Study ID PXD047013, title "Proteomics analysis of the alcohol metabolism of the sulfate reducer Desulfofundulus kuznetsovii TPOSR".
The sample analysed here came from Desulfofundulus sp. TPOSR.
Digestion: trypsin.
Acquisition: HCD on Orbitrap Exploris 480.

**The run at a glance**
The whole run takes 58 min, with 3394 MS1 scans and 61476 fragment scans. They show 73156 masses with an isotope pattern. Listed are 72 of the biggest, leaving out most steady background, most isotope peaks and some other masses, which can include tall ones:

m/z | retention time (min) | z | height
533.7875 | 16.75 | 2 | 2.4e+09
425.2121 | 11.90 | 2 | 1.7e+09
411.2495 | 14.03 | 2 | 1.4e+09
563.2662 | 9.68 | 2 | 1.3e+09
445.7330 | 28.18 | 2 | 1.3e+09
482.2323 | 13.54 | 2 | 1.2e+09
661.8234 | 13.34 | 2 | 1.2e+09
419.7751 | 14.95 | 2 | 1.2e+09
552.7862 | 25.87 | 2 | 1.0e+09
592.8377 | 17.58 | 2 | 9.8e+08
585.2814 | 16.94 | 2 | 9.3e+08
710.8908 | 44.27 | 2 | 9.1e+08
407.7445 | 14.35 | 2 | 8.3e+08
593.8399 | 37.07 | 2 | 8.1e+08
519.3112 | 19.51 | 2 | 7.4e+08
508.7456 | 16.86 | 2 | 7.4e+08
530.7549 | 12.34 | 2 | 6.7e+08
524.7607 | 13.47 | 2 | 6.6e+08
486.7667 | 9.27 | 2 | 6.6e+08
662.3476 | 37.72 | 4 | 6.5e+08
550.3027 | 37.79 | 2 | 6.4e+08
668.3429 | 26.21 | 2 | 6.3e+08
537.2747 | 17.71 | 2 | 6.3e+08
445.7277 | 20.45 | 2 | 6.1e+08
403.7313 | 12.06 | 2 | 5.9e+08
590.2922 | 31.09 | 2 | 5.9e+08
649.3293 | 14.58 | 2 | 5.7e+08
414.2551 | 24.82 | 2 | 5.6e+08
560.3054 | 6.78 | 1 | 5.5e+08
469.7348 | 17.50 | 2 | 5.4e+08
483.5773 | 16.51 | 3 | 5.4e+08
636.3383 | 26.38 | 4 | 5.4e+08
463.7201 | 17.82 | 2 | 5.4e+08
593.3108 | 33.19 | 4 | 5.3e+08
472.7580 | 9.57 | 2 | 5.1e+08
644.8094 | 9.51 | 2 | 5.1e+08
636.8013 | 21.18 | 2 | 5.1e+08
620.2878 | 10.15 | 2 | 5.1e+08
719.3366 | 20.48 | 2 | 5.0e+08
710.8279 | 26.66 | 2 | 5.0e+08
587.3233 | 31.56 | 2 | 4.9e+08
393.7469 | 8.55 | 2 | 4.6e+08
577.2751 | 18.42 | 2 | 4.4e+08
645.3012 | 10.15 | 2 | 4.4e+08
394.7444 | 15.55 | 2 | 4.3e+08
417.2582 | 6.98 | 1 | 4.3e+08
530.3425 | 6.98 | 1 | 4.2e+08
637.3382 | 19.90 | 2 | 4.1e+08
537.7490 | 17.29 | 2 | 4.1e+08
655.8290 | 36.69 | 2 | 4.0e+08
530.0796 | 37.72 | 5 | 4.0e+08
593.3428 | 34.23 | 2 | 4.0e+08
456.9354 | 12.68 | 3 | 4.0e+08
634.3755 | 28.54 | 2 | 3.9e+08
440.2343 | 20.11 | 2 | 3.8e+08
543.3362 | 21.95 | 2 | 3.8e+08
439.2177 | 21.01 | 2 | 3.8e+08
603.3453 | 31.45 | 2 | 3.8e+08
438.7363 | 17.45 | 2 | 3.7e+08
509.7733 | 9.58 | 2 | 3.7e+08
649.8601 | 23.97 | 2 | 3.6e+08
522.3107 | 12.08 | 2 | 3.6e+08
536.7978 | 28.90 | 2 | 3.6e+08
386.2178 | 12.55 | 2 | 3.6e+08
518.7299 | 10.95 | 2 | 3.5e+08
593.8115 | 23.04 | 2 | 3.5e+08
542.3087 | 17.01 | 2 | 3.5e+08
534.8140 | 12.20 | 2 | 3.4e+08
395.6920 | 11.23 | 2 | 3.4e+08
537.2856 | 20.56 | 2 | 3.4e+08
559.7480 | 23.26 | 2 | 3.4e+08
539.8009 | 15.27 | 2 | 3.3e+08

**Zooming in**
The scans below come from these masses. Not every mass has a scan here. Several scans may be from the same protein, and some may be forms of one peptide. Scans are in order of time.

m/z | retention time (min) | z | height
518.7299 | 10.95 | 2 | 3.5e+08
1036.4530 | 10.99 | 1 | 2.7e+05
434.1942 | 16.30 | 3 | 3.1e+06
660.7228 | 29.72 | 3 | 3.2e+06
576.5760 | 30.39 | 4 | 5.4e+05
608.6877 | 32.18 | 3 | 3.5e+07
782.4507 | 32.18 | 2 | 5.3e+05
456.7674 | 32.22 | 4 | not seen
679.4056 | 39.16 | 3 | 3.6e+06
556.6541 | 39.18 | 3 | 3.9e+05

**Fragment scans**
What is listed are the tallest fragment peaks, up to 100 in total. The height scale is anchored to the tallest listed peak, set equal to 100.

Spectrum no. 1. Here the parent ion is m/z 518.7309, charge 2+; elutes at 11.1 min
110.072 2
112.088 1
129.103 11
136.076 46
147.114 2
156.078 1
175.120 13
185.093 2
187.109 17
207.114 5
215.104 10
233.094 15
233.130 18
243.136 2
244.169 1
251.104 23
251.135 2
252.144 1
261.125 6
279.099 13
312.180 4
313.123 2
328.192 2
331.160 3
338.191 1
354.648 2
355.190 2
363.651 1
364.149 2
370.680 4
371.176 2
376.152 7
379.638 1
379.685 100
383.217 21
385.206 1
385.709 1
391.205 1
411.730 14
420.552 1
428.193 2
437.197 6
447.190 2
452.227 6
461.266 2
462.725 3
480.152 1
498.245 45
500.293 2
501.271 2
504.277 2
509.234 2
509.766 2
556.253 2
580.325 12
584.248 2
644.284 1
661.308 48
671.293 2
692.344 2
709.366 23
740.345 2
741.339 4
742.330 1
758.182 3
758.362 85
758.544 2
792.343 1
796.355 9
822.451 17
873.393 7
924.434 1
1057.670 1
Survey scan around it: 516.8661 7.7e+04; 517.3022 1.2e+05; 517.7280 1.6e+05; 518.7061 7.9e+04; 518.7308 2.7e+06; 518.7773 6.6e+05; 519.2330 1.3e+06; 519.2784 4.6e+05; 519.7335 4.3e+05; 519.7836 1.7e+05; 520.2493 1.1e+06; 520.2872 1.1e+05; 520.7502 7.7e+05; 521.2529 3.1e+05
Labelled peaks: y1 at 175.120; y2 at 312.180; y3 at 383.217; y4 at 498.245; y5 at 661.308; y5^2 at 331.160; y6 at 758.362; y6^2 at 379.685; y7 at 873.393; y7^2 at 437.197; b2 at 279.099; b3 at 376.152; y5-NH3 at 644.284; y6-H2O at 740.345; y6-NH3 at 741.339; y6-H2O^2 at 370.680; y7-H2O^2 at 428.193; a2 at 251.104; PY-CO internal at 233.130; PY internal at 261.125; PYDA internal at 447.190; PYDAH internal at 584.248; imm(H) at 110.072; imm(R-NH3) at 112.088; imm(Y) at 136.076
Candidate: YDPYDAHR
Confidence in the match: 99%
Protein: sulfate adenylyltransferase (SAMN02745219_03055, A0A1M6L4S9, Desulfofundulus thermosubterraneus)

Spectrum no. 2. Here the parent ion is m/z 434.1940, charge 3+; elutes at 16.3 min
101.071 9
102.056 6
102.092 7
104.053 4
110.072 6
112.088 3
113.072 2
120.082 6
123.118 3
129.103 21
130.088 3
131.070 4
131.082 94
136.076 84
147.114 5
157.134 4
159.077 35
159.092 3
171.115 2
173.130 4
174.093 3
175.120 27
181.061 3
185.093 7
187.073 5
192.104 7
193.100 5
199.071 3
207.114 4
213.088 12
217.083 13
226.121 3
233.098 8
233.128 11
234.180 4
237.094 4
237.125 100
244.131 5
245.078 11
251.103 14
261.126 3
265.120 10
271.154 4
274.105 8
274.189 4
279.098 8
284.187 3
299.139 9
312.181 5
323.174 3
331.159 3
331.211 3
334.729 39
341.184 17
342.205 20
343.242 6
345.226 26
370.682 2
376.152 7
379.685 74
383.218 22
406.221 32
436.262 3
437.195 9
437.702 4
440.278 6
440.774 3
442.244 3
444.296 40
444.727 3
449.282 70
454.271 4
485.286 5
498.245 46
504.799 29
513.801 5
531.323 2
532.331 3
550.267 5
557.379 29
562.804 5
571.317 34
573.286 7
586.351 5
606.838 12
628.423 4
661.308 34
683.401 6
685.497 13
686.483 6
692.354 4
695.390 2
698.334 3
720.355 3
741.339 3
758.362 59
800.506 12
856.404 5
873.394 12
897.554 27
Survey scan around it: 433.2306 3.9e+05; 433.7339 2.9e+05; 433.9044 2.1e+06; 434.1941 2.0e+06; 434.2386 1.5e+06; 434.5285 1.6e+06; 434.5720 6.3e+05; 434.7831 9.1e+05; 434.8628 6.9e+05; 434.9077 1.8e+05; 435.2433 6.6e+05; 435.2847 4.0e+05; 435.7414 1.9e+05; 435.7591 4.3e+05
Compared with scan 1, this peptide measures about 264.11 Da heavier. Shared peaks include that scan's y3, y4, y5, y5^2, y6, y6^2, y7 and y7^2.
Labelled peaks: y1 at 175.120; y2 at 312.181; y3 at 383.218; y4 at 498.245; y5 at 661.308; y5^2 at 331.159; y6 at 758.362; y6^2 at 379.685; y7 at 873.394; y7^2 at 437.195; b2 at 265.120; y6-NH3 at 741.339; y6-H2O^2 at 370.682; a2 at 237.125; YDP internal at 376.152; imm(H) at 110.072; imm(R-NH3) at 112.088; imm(Y) at 136.076
Candidate: TYYDPYDAHR
Confidence in the match: 99%
Protein: sulfate adenylyltransferase (SAMN02745219_03055, A0A1M6L4S9, Desulfofundulus thermosubterraneus)

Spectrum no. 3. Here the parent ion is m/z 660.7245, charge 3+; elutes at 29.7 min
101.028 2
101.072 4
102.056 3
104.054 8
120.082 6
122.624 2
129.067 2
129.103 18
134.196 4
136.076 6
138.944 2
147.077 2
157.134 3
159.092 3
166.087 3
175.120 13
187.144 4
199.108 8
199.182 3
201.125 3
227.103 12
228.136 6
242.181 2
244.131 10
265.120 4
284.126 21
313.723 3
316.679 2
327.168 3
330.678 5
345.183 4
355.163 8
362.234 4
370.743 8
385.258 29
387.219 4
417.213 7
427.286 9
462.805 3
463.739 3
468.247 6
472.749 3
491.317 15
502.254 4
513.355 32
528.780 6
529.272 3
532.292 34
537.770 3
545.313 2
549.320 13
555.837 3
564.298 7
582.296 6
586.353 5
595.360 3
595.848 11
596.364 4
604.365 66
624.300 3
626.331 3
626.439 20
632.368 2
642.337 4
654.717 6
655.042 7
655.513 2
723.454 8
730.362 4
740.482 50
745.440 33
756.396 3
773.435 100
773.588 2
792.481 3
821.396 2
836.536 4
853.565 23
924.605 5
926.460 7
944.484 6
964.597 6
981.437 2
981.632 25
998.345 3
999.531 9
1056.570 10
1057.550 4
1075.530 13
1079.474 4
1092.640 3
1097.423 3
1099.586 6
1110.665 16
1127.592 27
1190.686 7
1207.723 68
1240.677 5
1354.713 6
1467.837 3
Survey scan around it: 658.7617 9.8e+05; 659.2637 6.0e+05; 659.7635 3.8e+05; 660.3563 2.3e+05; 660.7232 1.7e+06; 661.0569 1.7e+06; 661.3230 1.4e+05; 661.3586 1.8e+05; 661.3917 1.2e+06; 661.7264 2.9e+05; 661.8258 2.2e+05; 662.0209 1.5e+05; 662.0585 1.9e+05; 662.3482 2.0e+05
Labelled peaks: y1 at 175.120; y3 at 385.258; y4 at 513.355; y5 at 626.439; y5^2 at 313.723; y6 at 740.482; y6^2 at 370.743; y7 at 853.565; y7^2 at 427.286; y8 at 924.605; y8^2 at 462.805; y9 at 981.632; y9^2 at 491.317; y10 at 1110.665; y10^2 at 555.837; y11 at 1207.723; y11^2 at 604.365; b4 at 532.292; b5^2 at 330.678; b6 at 773.435; b6^2 at 387.219; b8 at 999.531; b9^2 at 528.780; b10 at 1127.592; b10^2 at 564.298; b11 at 1240.677; b12 at 1354.713; y6-NH3 at 723.454; y6-NH3^2 at 362.234; y7-NH3 at 836.536; y9-NH3 at 964.597; y11-NH3 at 1190.686; y11-H2O^2 at 595.360; y11-NH3^2 at 595.848; b5-H2O at 642.337; a6 at 745.440; precursor-H2O^3 at 654.717; precursor-NH3^3 at 655.042; GA internal at 129.067; PE-CO internal at 199.108; PE internal at 227.103; LN internal at 228.136; PEG internal at 284.126; PEGA internal at 355.163; QIPE internal at 468.247; imm(Q) at 101.072; imm(E) at 102.056; imm(F) at 120.082
Candidate: RIFDQIPEGALNIKPIR
Confidence in the match: 99%
Protein: sulfate adenylyltransferase (SAMN02745219_03055, A0A1M6L4S9, Desulfofundulus thermosubterraneus)

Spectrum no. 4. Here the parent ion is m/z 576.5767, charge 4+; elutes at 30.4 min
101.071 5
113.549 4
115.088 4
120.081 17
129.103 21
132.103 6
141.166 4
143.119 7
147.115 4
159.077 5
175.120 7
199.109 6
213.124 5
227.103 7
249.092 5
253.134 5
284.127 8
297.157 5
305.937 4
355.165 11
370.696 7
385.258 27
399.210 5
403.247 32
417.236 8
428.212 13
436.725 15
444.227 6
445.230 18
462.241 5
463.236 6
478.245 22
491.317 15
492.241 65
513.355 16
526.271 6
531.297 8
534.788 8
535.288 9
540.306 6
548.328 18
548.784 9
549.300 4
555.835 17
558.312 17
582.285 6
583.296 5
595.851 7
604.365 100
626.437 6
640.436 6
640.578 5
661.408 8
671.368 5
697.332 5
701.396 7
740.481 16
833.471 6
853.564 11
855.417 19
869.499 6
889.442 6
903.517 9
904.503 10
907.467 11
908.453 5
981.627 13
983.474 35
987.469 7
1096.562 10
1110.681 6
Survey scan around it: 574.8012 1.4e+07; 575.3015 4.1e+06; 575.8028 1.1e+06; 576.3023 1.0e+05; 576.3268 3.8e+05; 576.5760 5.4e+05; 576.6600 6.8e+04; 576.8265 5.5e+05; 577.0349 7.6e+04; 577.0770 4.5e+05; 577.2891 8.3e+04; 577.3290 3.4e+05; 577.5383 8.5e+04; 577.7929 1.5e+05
Relative to scan 3, this peptide measures about 323.13 Da heavier. Shared peaks include that scan's y5, y6, y7, y9, y9^2, y10, y10^2 and y11^2. Moved by the same mass, divided by the ion's charge: scan 3's b4 to 855.417 (b7 here), b5^2 to 492.241 (b8^2 here), b6 to 1096.562 (b9 here), b6^2 to 548.784 (b9^2 here).
Labelled peaks: y1 at 175.120; y3 at 385.258; y4 at 513.355; y5 at 626.437; y6 at 740.481; y7 at 853.564; y9 at 981.627; y9^2 at 491.317; y10 at 1110.681; y10^2 at 555.835; y11^2 at 604.365; y11^3 at 403.247; b6^2 at 370.696; b7 at 855.417; b7^2 at 428.212; b8 at 983.474; b8^2 at 492.241; b9 at 1096.562; b9^2 at 548.784; y11-NH3^2 at 595.851; y16-H2O^2 at 903.517; a2 at 159.077; PE-CO internal at 199.109; PE internal at 227.103; PEG internal at 284.127; PEGA internal at 355.165; imm(Q) at 101.071; imm(F) at 120.081
Candidate: DAHRIFDQIPEGALNIKPIR
Confidence in the match: 99%
Protein: sulfate adenylyltransferase (SAMN02745219_03055, A0A1M6L4S9, Desulfofundulus thermosubterraneus)

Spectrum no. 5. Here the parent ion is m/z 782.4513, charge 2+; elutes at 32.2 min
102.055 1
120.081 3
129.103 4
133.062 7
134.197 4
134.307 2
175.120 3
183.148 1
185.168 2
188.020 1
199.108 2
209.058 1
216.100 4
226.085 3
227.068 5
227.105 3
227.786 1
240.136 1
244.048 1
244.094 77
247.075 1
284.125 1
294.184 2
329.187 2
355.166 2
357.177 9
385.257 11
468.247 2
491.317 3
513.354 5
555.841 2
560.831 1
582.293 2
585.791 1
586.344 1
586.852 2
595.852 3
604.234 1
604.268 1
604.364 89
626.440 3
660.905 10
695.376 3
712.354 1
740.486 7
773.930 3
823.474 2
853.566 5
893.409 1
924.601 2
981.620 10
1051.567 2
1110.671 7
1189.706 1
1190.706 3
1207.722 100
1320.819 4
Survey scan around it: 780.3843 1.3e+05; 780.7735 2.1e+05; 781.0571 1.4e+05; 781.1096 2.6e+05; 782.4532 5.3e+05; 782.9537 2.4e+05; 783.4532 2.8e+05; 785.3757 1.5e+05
Relative to scan 3, the neutral mass is about 416.26 Da lighter. Recurring here: scan 3's y7, y8, y9, y9^2, y10, y10^2, y11 and y11^2. Shifted by that mass: scan 3's b6 to 357.177 (b3 here).
Labelled peaks: y1 at 175.120; y3 at 385.257; y4 at 513.354; y5 at 626.440; y6 at 740.486; y7 at 853.566; y8 at 924.601; y9 at 981.620; y9^2 at 491.317; y10 at 1110.671; y10^2 at 555.841; y11 at 1207.722; y11^2 at 604.364; y12 at 1320.819; y12^2 at 660.905; b2 at 244.094; b3 at 357.177; y11-H2O at 1189.706; y11-NH3 at 1190.706; y11-NH3^2 at 595.852; b2-H2O at 226.085; b2-NH3 at 227.068; a2 at 216.100; a3 at 329.187; precursor-NH3^2 at 773.930; PE-CO internal at 199.108; PE internal at 227.105; PEG internal at 284.125; PEGA internal at 355.166; QIPE internal at 468.247; PEGALN internal at 582.293; imm(E) at 102.055
Candidate: DQIPEGALNIKPIR
Confidence in the match: 99%
Protein: sulfate adenylyltransferase (SAMN02745219_03055, A0A1M6L4S9, Desulfofundulus thermosubterraneus)

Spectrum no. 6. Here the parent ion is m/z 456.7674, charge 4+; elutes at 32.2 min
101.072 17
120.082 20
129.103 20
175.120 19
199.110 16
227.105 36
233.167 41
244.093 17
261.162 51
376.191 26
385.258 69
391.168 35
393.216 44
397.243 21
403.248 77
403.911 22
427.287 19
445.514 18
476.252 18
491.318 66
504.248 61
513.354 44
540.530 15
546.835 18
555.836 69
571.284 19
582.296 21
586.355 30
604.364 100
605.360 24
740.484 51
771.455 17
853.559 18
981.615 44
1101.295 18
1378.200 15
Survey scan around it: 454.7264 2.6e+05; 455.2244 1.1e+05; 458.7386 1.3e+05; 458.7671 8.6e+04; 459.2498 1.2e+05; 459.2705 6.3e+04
Compared with scan 3, this peptide measures about 156.11 Da lighter. Shared peaks include that scan's y4, y6, y7, y7^2, y9, y9^2, y10^2 and y11^2. Shifted by that mass: that scan's b4 to 376.191 (b3 here).
Labelled peaks: y1 at 175.120; y3 at 385.258; y4 at 513.354; y6 at 740.484; y7 at 853.559; y7^2 at 427.287; y9 at 981.615; y9^2 at 491.318; y10^2 at 555.836; y11^2 at 604.364; y11^3 at 403.248; b2 at 261.162; b3 at 376.191; b4 at 504.248; y10-H2O^2 at 546.835; a2 at 233.167; a4 at 476.252; PE-CO internal at 199.110; PE internal at 227.105; DQ internal at 244.093; PEGALN internal at 582.296; imm(Q) at 101.072; imm(F) at 120.082
Candidate: IFDQIPEGALNIKPIR
Confidence in the match: 99%
Protein: sulfate adenylyltransferase (SAMN02745219_03055, A0A1M6L4S9, Desulfofundulus thermosubterraneus)

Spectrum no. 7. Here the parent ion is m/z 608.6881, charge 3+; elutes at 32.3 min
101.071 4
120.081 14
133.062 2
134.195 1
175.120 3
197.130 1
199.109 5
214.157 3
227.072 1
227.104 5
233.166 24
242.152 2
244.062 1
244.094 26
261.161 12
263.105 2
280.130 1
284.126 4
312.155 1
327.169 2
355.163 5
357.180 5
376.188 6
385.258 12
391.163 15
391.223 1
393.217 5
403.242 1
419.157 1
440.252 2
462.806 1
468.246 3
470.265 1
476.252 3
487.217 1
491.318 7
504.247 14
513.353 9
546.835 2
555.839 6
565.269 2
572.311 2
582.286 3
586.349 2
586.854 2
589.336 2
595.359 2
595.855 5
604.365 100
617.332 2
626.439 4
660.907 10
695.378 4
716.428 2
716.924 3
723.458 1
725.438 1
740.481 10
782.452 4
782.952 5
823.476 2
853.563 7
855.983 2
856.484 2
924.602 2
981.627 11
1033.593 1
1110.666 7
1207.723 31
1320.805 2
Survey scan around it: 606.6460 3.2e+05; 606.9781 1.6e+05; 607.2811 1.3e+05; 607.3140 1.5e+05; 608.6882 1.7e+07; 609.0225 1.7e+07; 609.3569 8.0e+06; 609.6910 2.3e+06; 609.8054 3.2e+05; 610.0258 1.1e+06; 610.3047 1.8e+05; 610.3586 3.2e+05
The same neutral mass as scan 6, at another charge and at about the same time. Recurring here: scan 6's y3, y4, y6, y7, y9, y9^2, y10^2 and y11^2.
Labelled peaks: y1 at 175.120; y3 at 385.258; y4 at 513.353; y5 at 626.439; y6 at 740.481; y7 at 853.563; y8 at 924.602; y8^2 at 462.806; y9 at 981.627; y9^2 at 491.318; y10 at 1110.666; y10^2 at 555.839; y11 at 1207.723; y11^2 at 604.365; y12 at 1320.805; y12^2 at 660.907; y14^2 at 782.452; y15^2 at 855.983; b2 at 261.161; b3 at 376.188; b4 at 504.247; b5 at 617.332; y6-NH3 at 723.458; y10-H2O^2 at 546.835; y11-H2O^2 at 595.359; y11-NH3^2 at 595.855; y13-NH3^2 at 716.428; b4-NH3 at 487.217; a2 at 233.166; a4 at 476.252; a5 at 589.336; PE-CO internal at 199.109; QI-CO internal at 214.157; PE internal at 227.104; QI internal at 242.152; DQ internal at 244.094; FD internal at 263.105; PEG internal at 284.126; PEGA internal at 355.163; DQI internal at 357.180; FDQ internal at 391.163; QIPE internal at 468.246; imm(Q) at 101.071; imm(F) at 120.081; y13-NH3^2 isotope at 716.924; y14^2 isotope at 782.952; y15^2 isotope at 856.484
Candidate: IFDQIPEGALNIKPIR
Confidence in the match: 99%
Protein: sulfate adenylyltransferase (SAMN02745219_03055, A0A1M6L4S9, Desulfofundulus thermosubterraneus)

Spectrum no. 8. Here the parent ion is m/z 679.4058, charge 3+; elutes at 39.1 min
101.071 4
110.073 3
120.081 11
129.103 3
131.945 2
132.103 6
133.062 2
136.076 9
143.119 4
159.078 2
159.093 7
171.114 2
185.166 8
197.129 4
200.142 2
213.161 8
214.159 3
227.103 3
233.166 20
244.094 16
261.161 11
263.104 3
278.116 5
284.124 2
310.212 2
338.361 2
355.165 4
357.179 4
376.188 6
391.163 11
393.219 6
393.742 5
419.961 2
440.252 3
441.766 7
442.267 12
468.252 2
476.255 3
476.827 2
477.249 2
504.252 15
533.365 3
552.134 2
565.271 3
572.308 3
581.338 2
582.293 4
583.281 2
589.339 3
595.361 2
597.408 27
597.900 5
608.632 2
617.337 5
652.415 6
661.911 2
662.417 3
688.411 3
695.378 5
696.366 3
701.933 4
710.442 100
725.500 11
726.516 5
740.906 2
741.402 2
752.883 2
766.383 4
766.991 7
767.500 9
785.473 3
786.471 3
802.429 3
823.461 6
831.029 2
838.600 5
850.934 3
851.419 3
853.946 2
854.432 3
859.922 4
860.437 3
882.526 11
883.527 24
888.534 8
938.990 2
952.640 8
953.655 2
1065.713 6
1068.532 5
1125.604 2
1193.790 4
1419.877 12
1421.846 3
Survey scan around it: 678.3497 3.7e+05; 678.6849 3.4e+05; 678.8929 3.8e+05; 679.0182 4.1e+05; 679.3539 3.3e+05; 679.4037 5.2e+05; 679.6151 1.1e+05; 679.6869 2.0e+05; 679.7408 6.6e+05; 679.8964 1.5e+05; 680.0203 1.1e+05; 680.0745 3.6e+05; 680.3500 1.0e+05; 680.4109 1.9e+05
Against scan 7, this peptide measures about 212.15 Da heavier. Shared peaks include that scan's b2, b3, b4 and b5. Moved by the same mass: scan 7's y3 to 597.408 (y5 here), y4 to 725.500 (y6 here), y5 to 838.600 (y7 here), y6 to 952.640 (y8 here), y7 to 1065.713 (y9 here).
Labelled peaks: y1 at 132.103; y5 at 597.408; y6 at 725.500; y7 at 838.600; y8 at 952.640; y8^2 at 476.827; y9 at 1065.713; y9^2 at 533.365; y11 at 1193.790; y12^2 at 661.911; y13 at 1419.877; y13^2 at 710.442; y14^2 at 766.991; y15^2 at 831.029; y16^2 at 888.534; b2 at 261.161; b3 at 376.188; b4 at 504.252; b5 at 617.337; y2-H2O at 213.161; y13-NH3^2 at 701.933; b6-H2O at 696.366; a2 at 233.166; a4 at 476.255; a5 at 589.339; PE internal at 227.103; DQ internal at 244.094; FD internal at 263.104; PEG internal at 284.124; PEGA internal at 355.165; DQI internal at 357.179; FDQ internal at 391.163; QIPE internal at 468.252; PEGALN internal at 582.293; imm(Q) at 101.071; imm(F) at 120.081; y12^2 isotope at 662.417
Candidate: IFDQIPEGALNIKPIRVL
Confidence in the match: 99%
Protein: sulfate adenylyltransferase (SAMN02745219_03055, A0A1M6L4S9, Desulfofundulus thermosubterraneus)

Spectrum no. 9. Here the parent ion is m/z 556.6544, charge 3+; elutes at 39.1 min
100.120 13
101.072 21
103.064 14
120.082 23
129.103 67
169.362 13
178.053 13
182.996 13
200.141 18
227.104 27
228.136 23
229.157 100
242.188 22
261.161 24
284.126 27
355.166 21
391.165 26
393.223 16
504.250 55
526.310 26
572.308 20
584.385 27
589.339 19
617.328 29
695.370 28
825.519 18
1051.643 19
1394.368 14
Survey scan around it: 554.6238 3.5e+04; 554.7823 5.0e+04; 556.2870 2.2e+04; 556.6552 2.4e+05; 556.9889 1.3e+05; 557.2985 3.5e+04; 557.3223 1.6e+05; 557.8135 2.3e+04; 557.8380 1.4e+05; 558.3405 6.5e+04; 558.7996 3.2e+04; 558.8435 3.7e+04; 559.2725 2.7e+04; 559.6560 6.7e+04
Against scan 6, this peptide measures about 156.10 Da lighter. The peaks in common include scan 6's b2 and b4. Moved by the same mass, divided by the ion's charge: that scan's y3 to 229.157 (y2 here), y6 to 584.385 (y5 here), y9 to 825.519 (y8 here), y11^2 to 526.310 (y10^2 here).
Labelled peaks: y2 at 229.157; y5 at 584.385; y8 at 825.519; y10^2 at 526.310; b2 at 261.161; b4 at 504.250; b5 at 617.328; a5 at 589.339; LN-CO internal at 200.141; PE internal at 227.104; LN internal at 228.136; IK internal at 242.188; PEG internal at 284.126; FDQ internal at 391.165; imm(Q) at 101.072; imm(F) at 120.082
Candidate: IFDQIPEGALNIKPI
Confidence in the match: 90%
Protein: sulfate adenylyltransferase (SAMN02745219_03055, A0A1M6L4S9, Desulfofundulus thermosubterraneus)

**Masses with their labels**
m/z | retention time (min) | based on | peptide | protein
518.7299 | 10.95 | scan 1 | YDPYDAHR | sulfate adenylyltransferase (A0A1M6L4S9)
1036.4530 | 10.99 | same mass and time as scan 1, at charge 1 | YDPYDAHR | sulfate adenylyltransferase (A0A1M6L4S9)
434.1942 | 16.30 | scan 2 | TYYDPYDAHR | sulfate adenylyltransferase (A0A1M6L4S9)
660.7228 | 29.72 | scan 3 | RIFDQIPEGALNIKPIR | sulfate adenylyltransferase (A0A1M6L4S9)
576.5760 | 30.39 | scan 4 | DAHRIFDQIPEGALNIKPIR | sulfate adenylyltransferase (A0A1M6L4S9)
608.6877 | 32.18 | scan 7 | IFDQIPEGALNIKPIR | sulfate adenylyltransferase (A0A1M6L4S9)
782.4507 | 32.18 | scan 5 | DQIPEGALNIKPIR | sulfate adenylyltransferase (A0A1M6L4S9)
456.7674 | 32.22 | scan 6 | IFDQIPEGALNIKPIR | sulfate adenylyltransferase (A0A1M6L4S9)
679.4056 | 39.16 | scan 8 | IFDQIPEGALNIKPIRVL | sulfate adenylyltransferase (A0A1M6L4S9)
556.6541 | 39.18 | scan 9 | IFDQIPEGALNIKPI | sulfate adenylyltransferase (A0A1M6L4S9)

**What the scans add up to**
- Scans 1, 2, 3, 4, 5, 6, 7, 8 and 9: 8 peptides of sulfate adenylyltransferase (SAMN02745219_03055, A0A1M6L4S9, Desulfofundulus thermosubterraneus). These scans cover residues 306-333 of its 420 residues.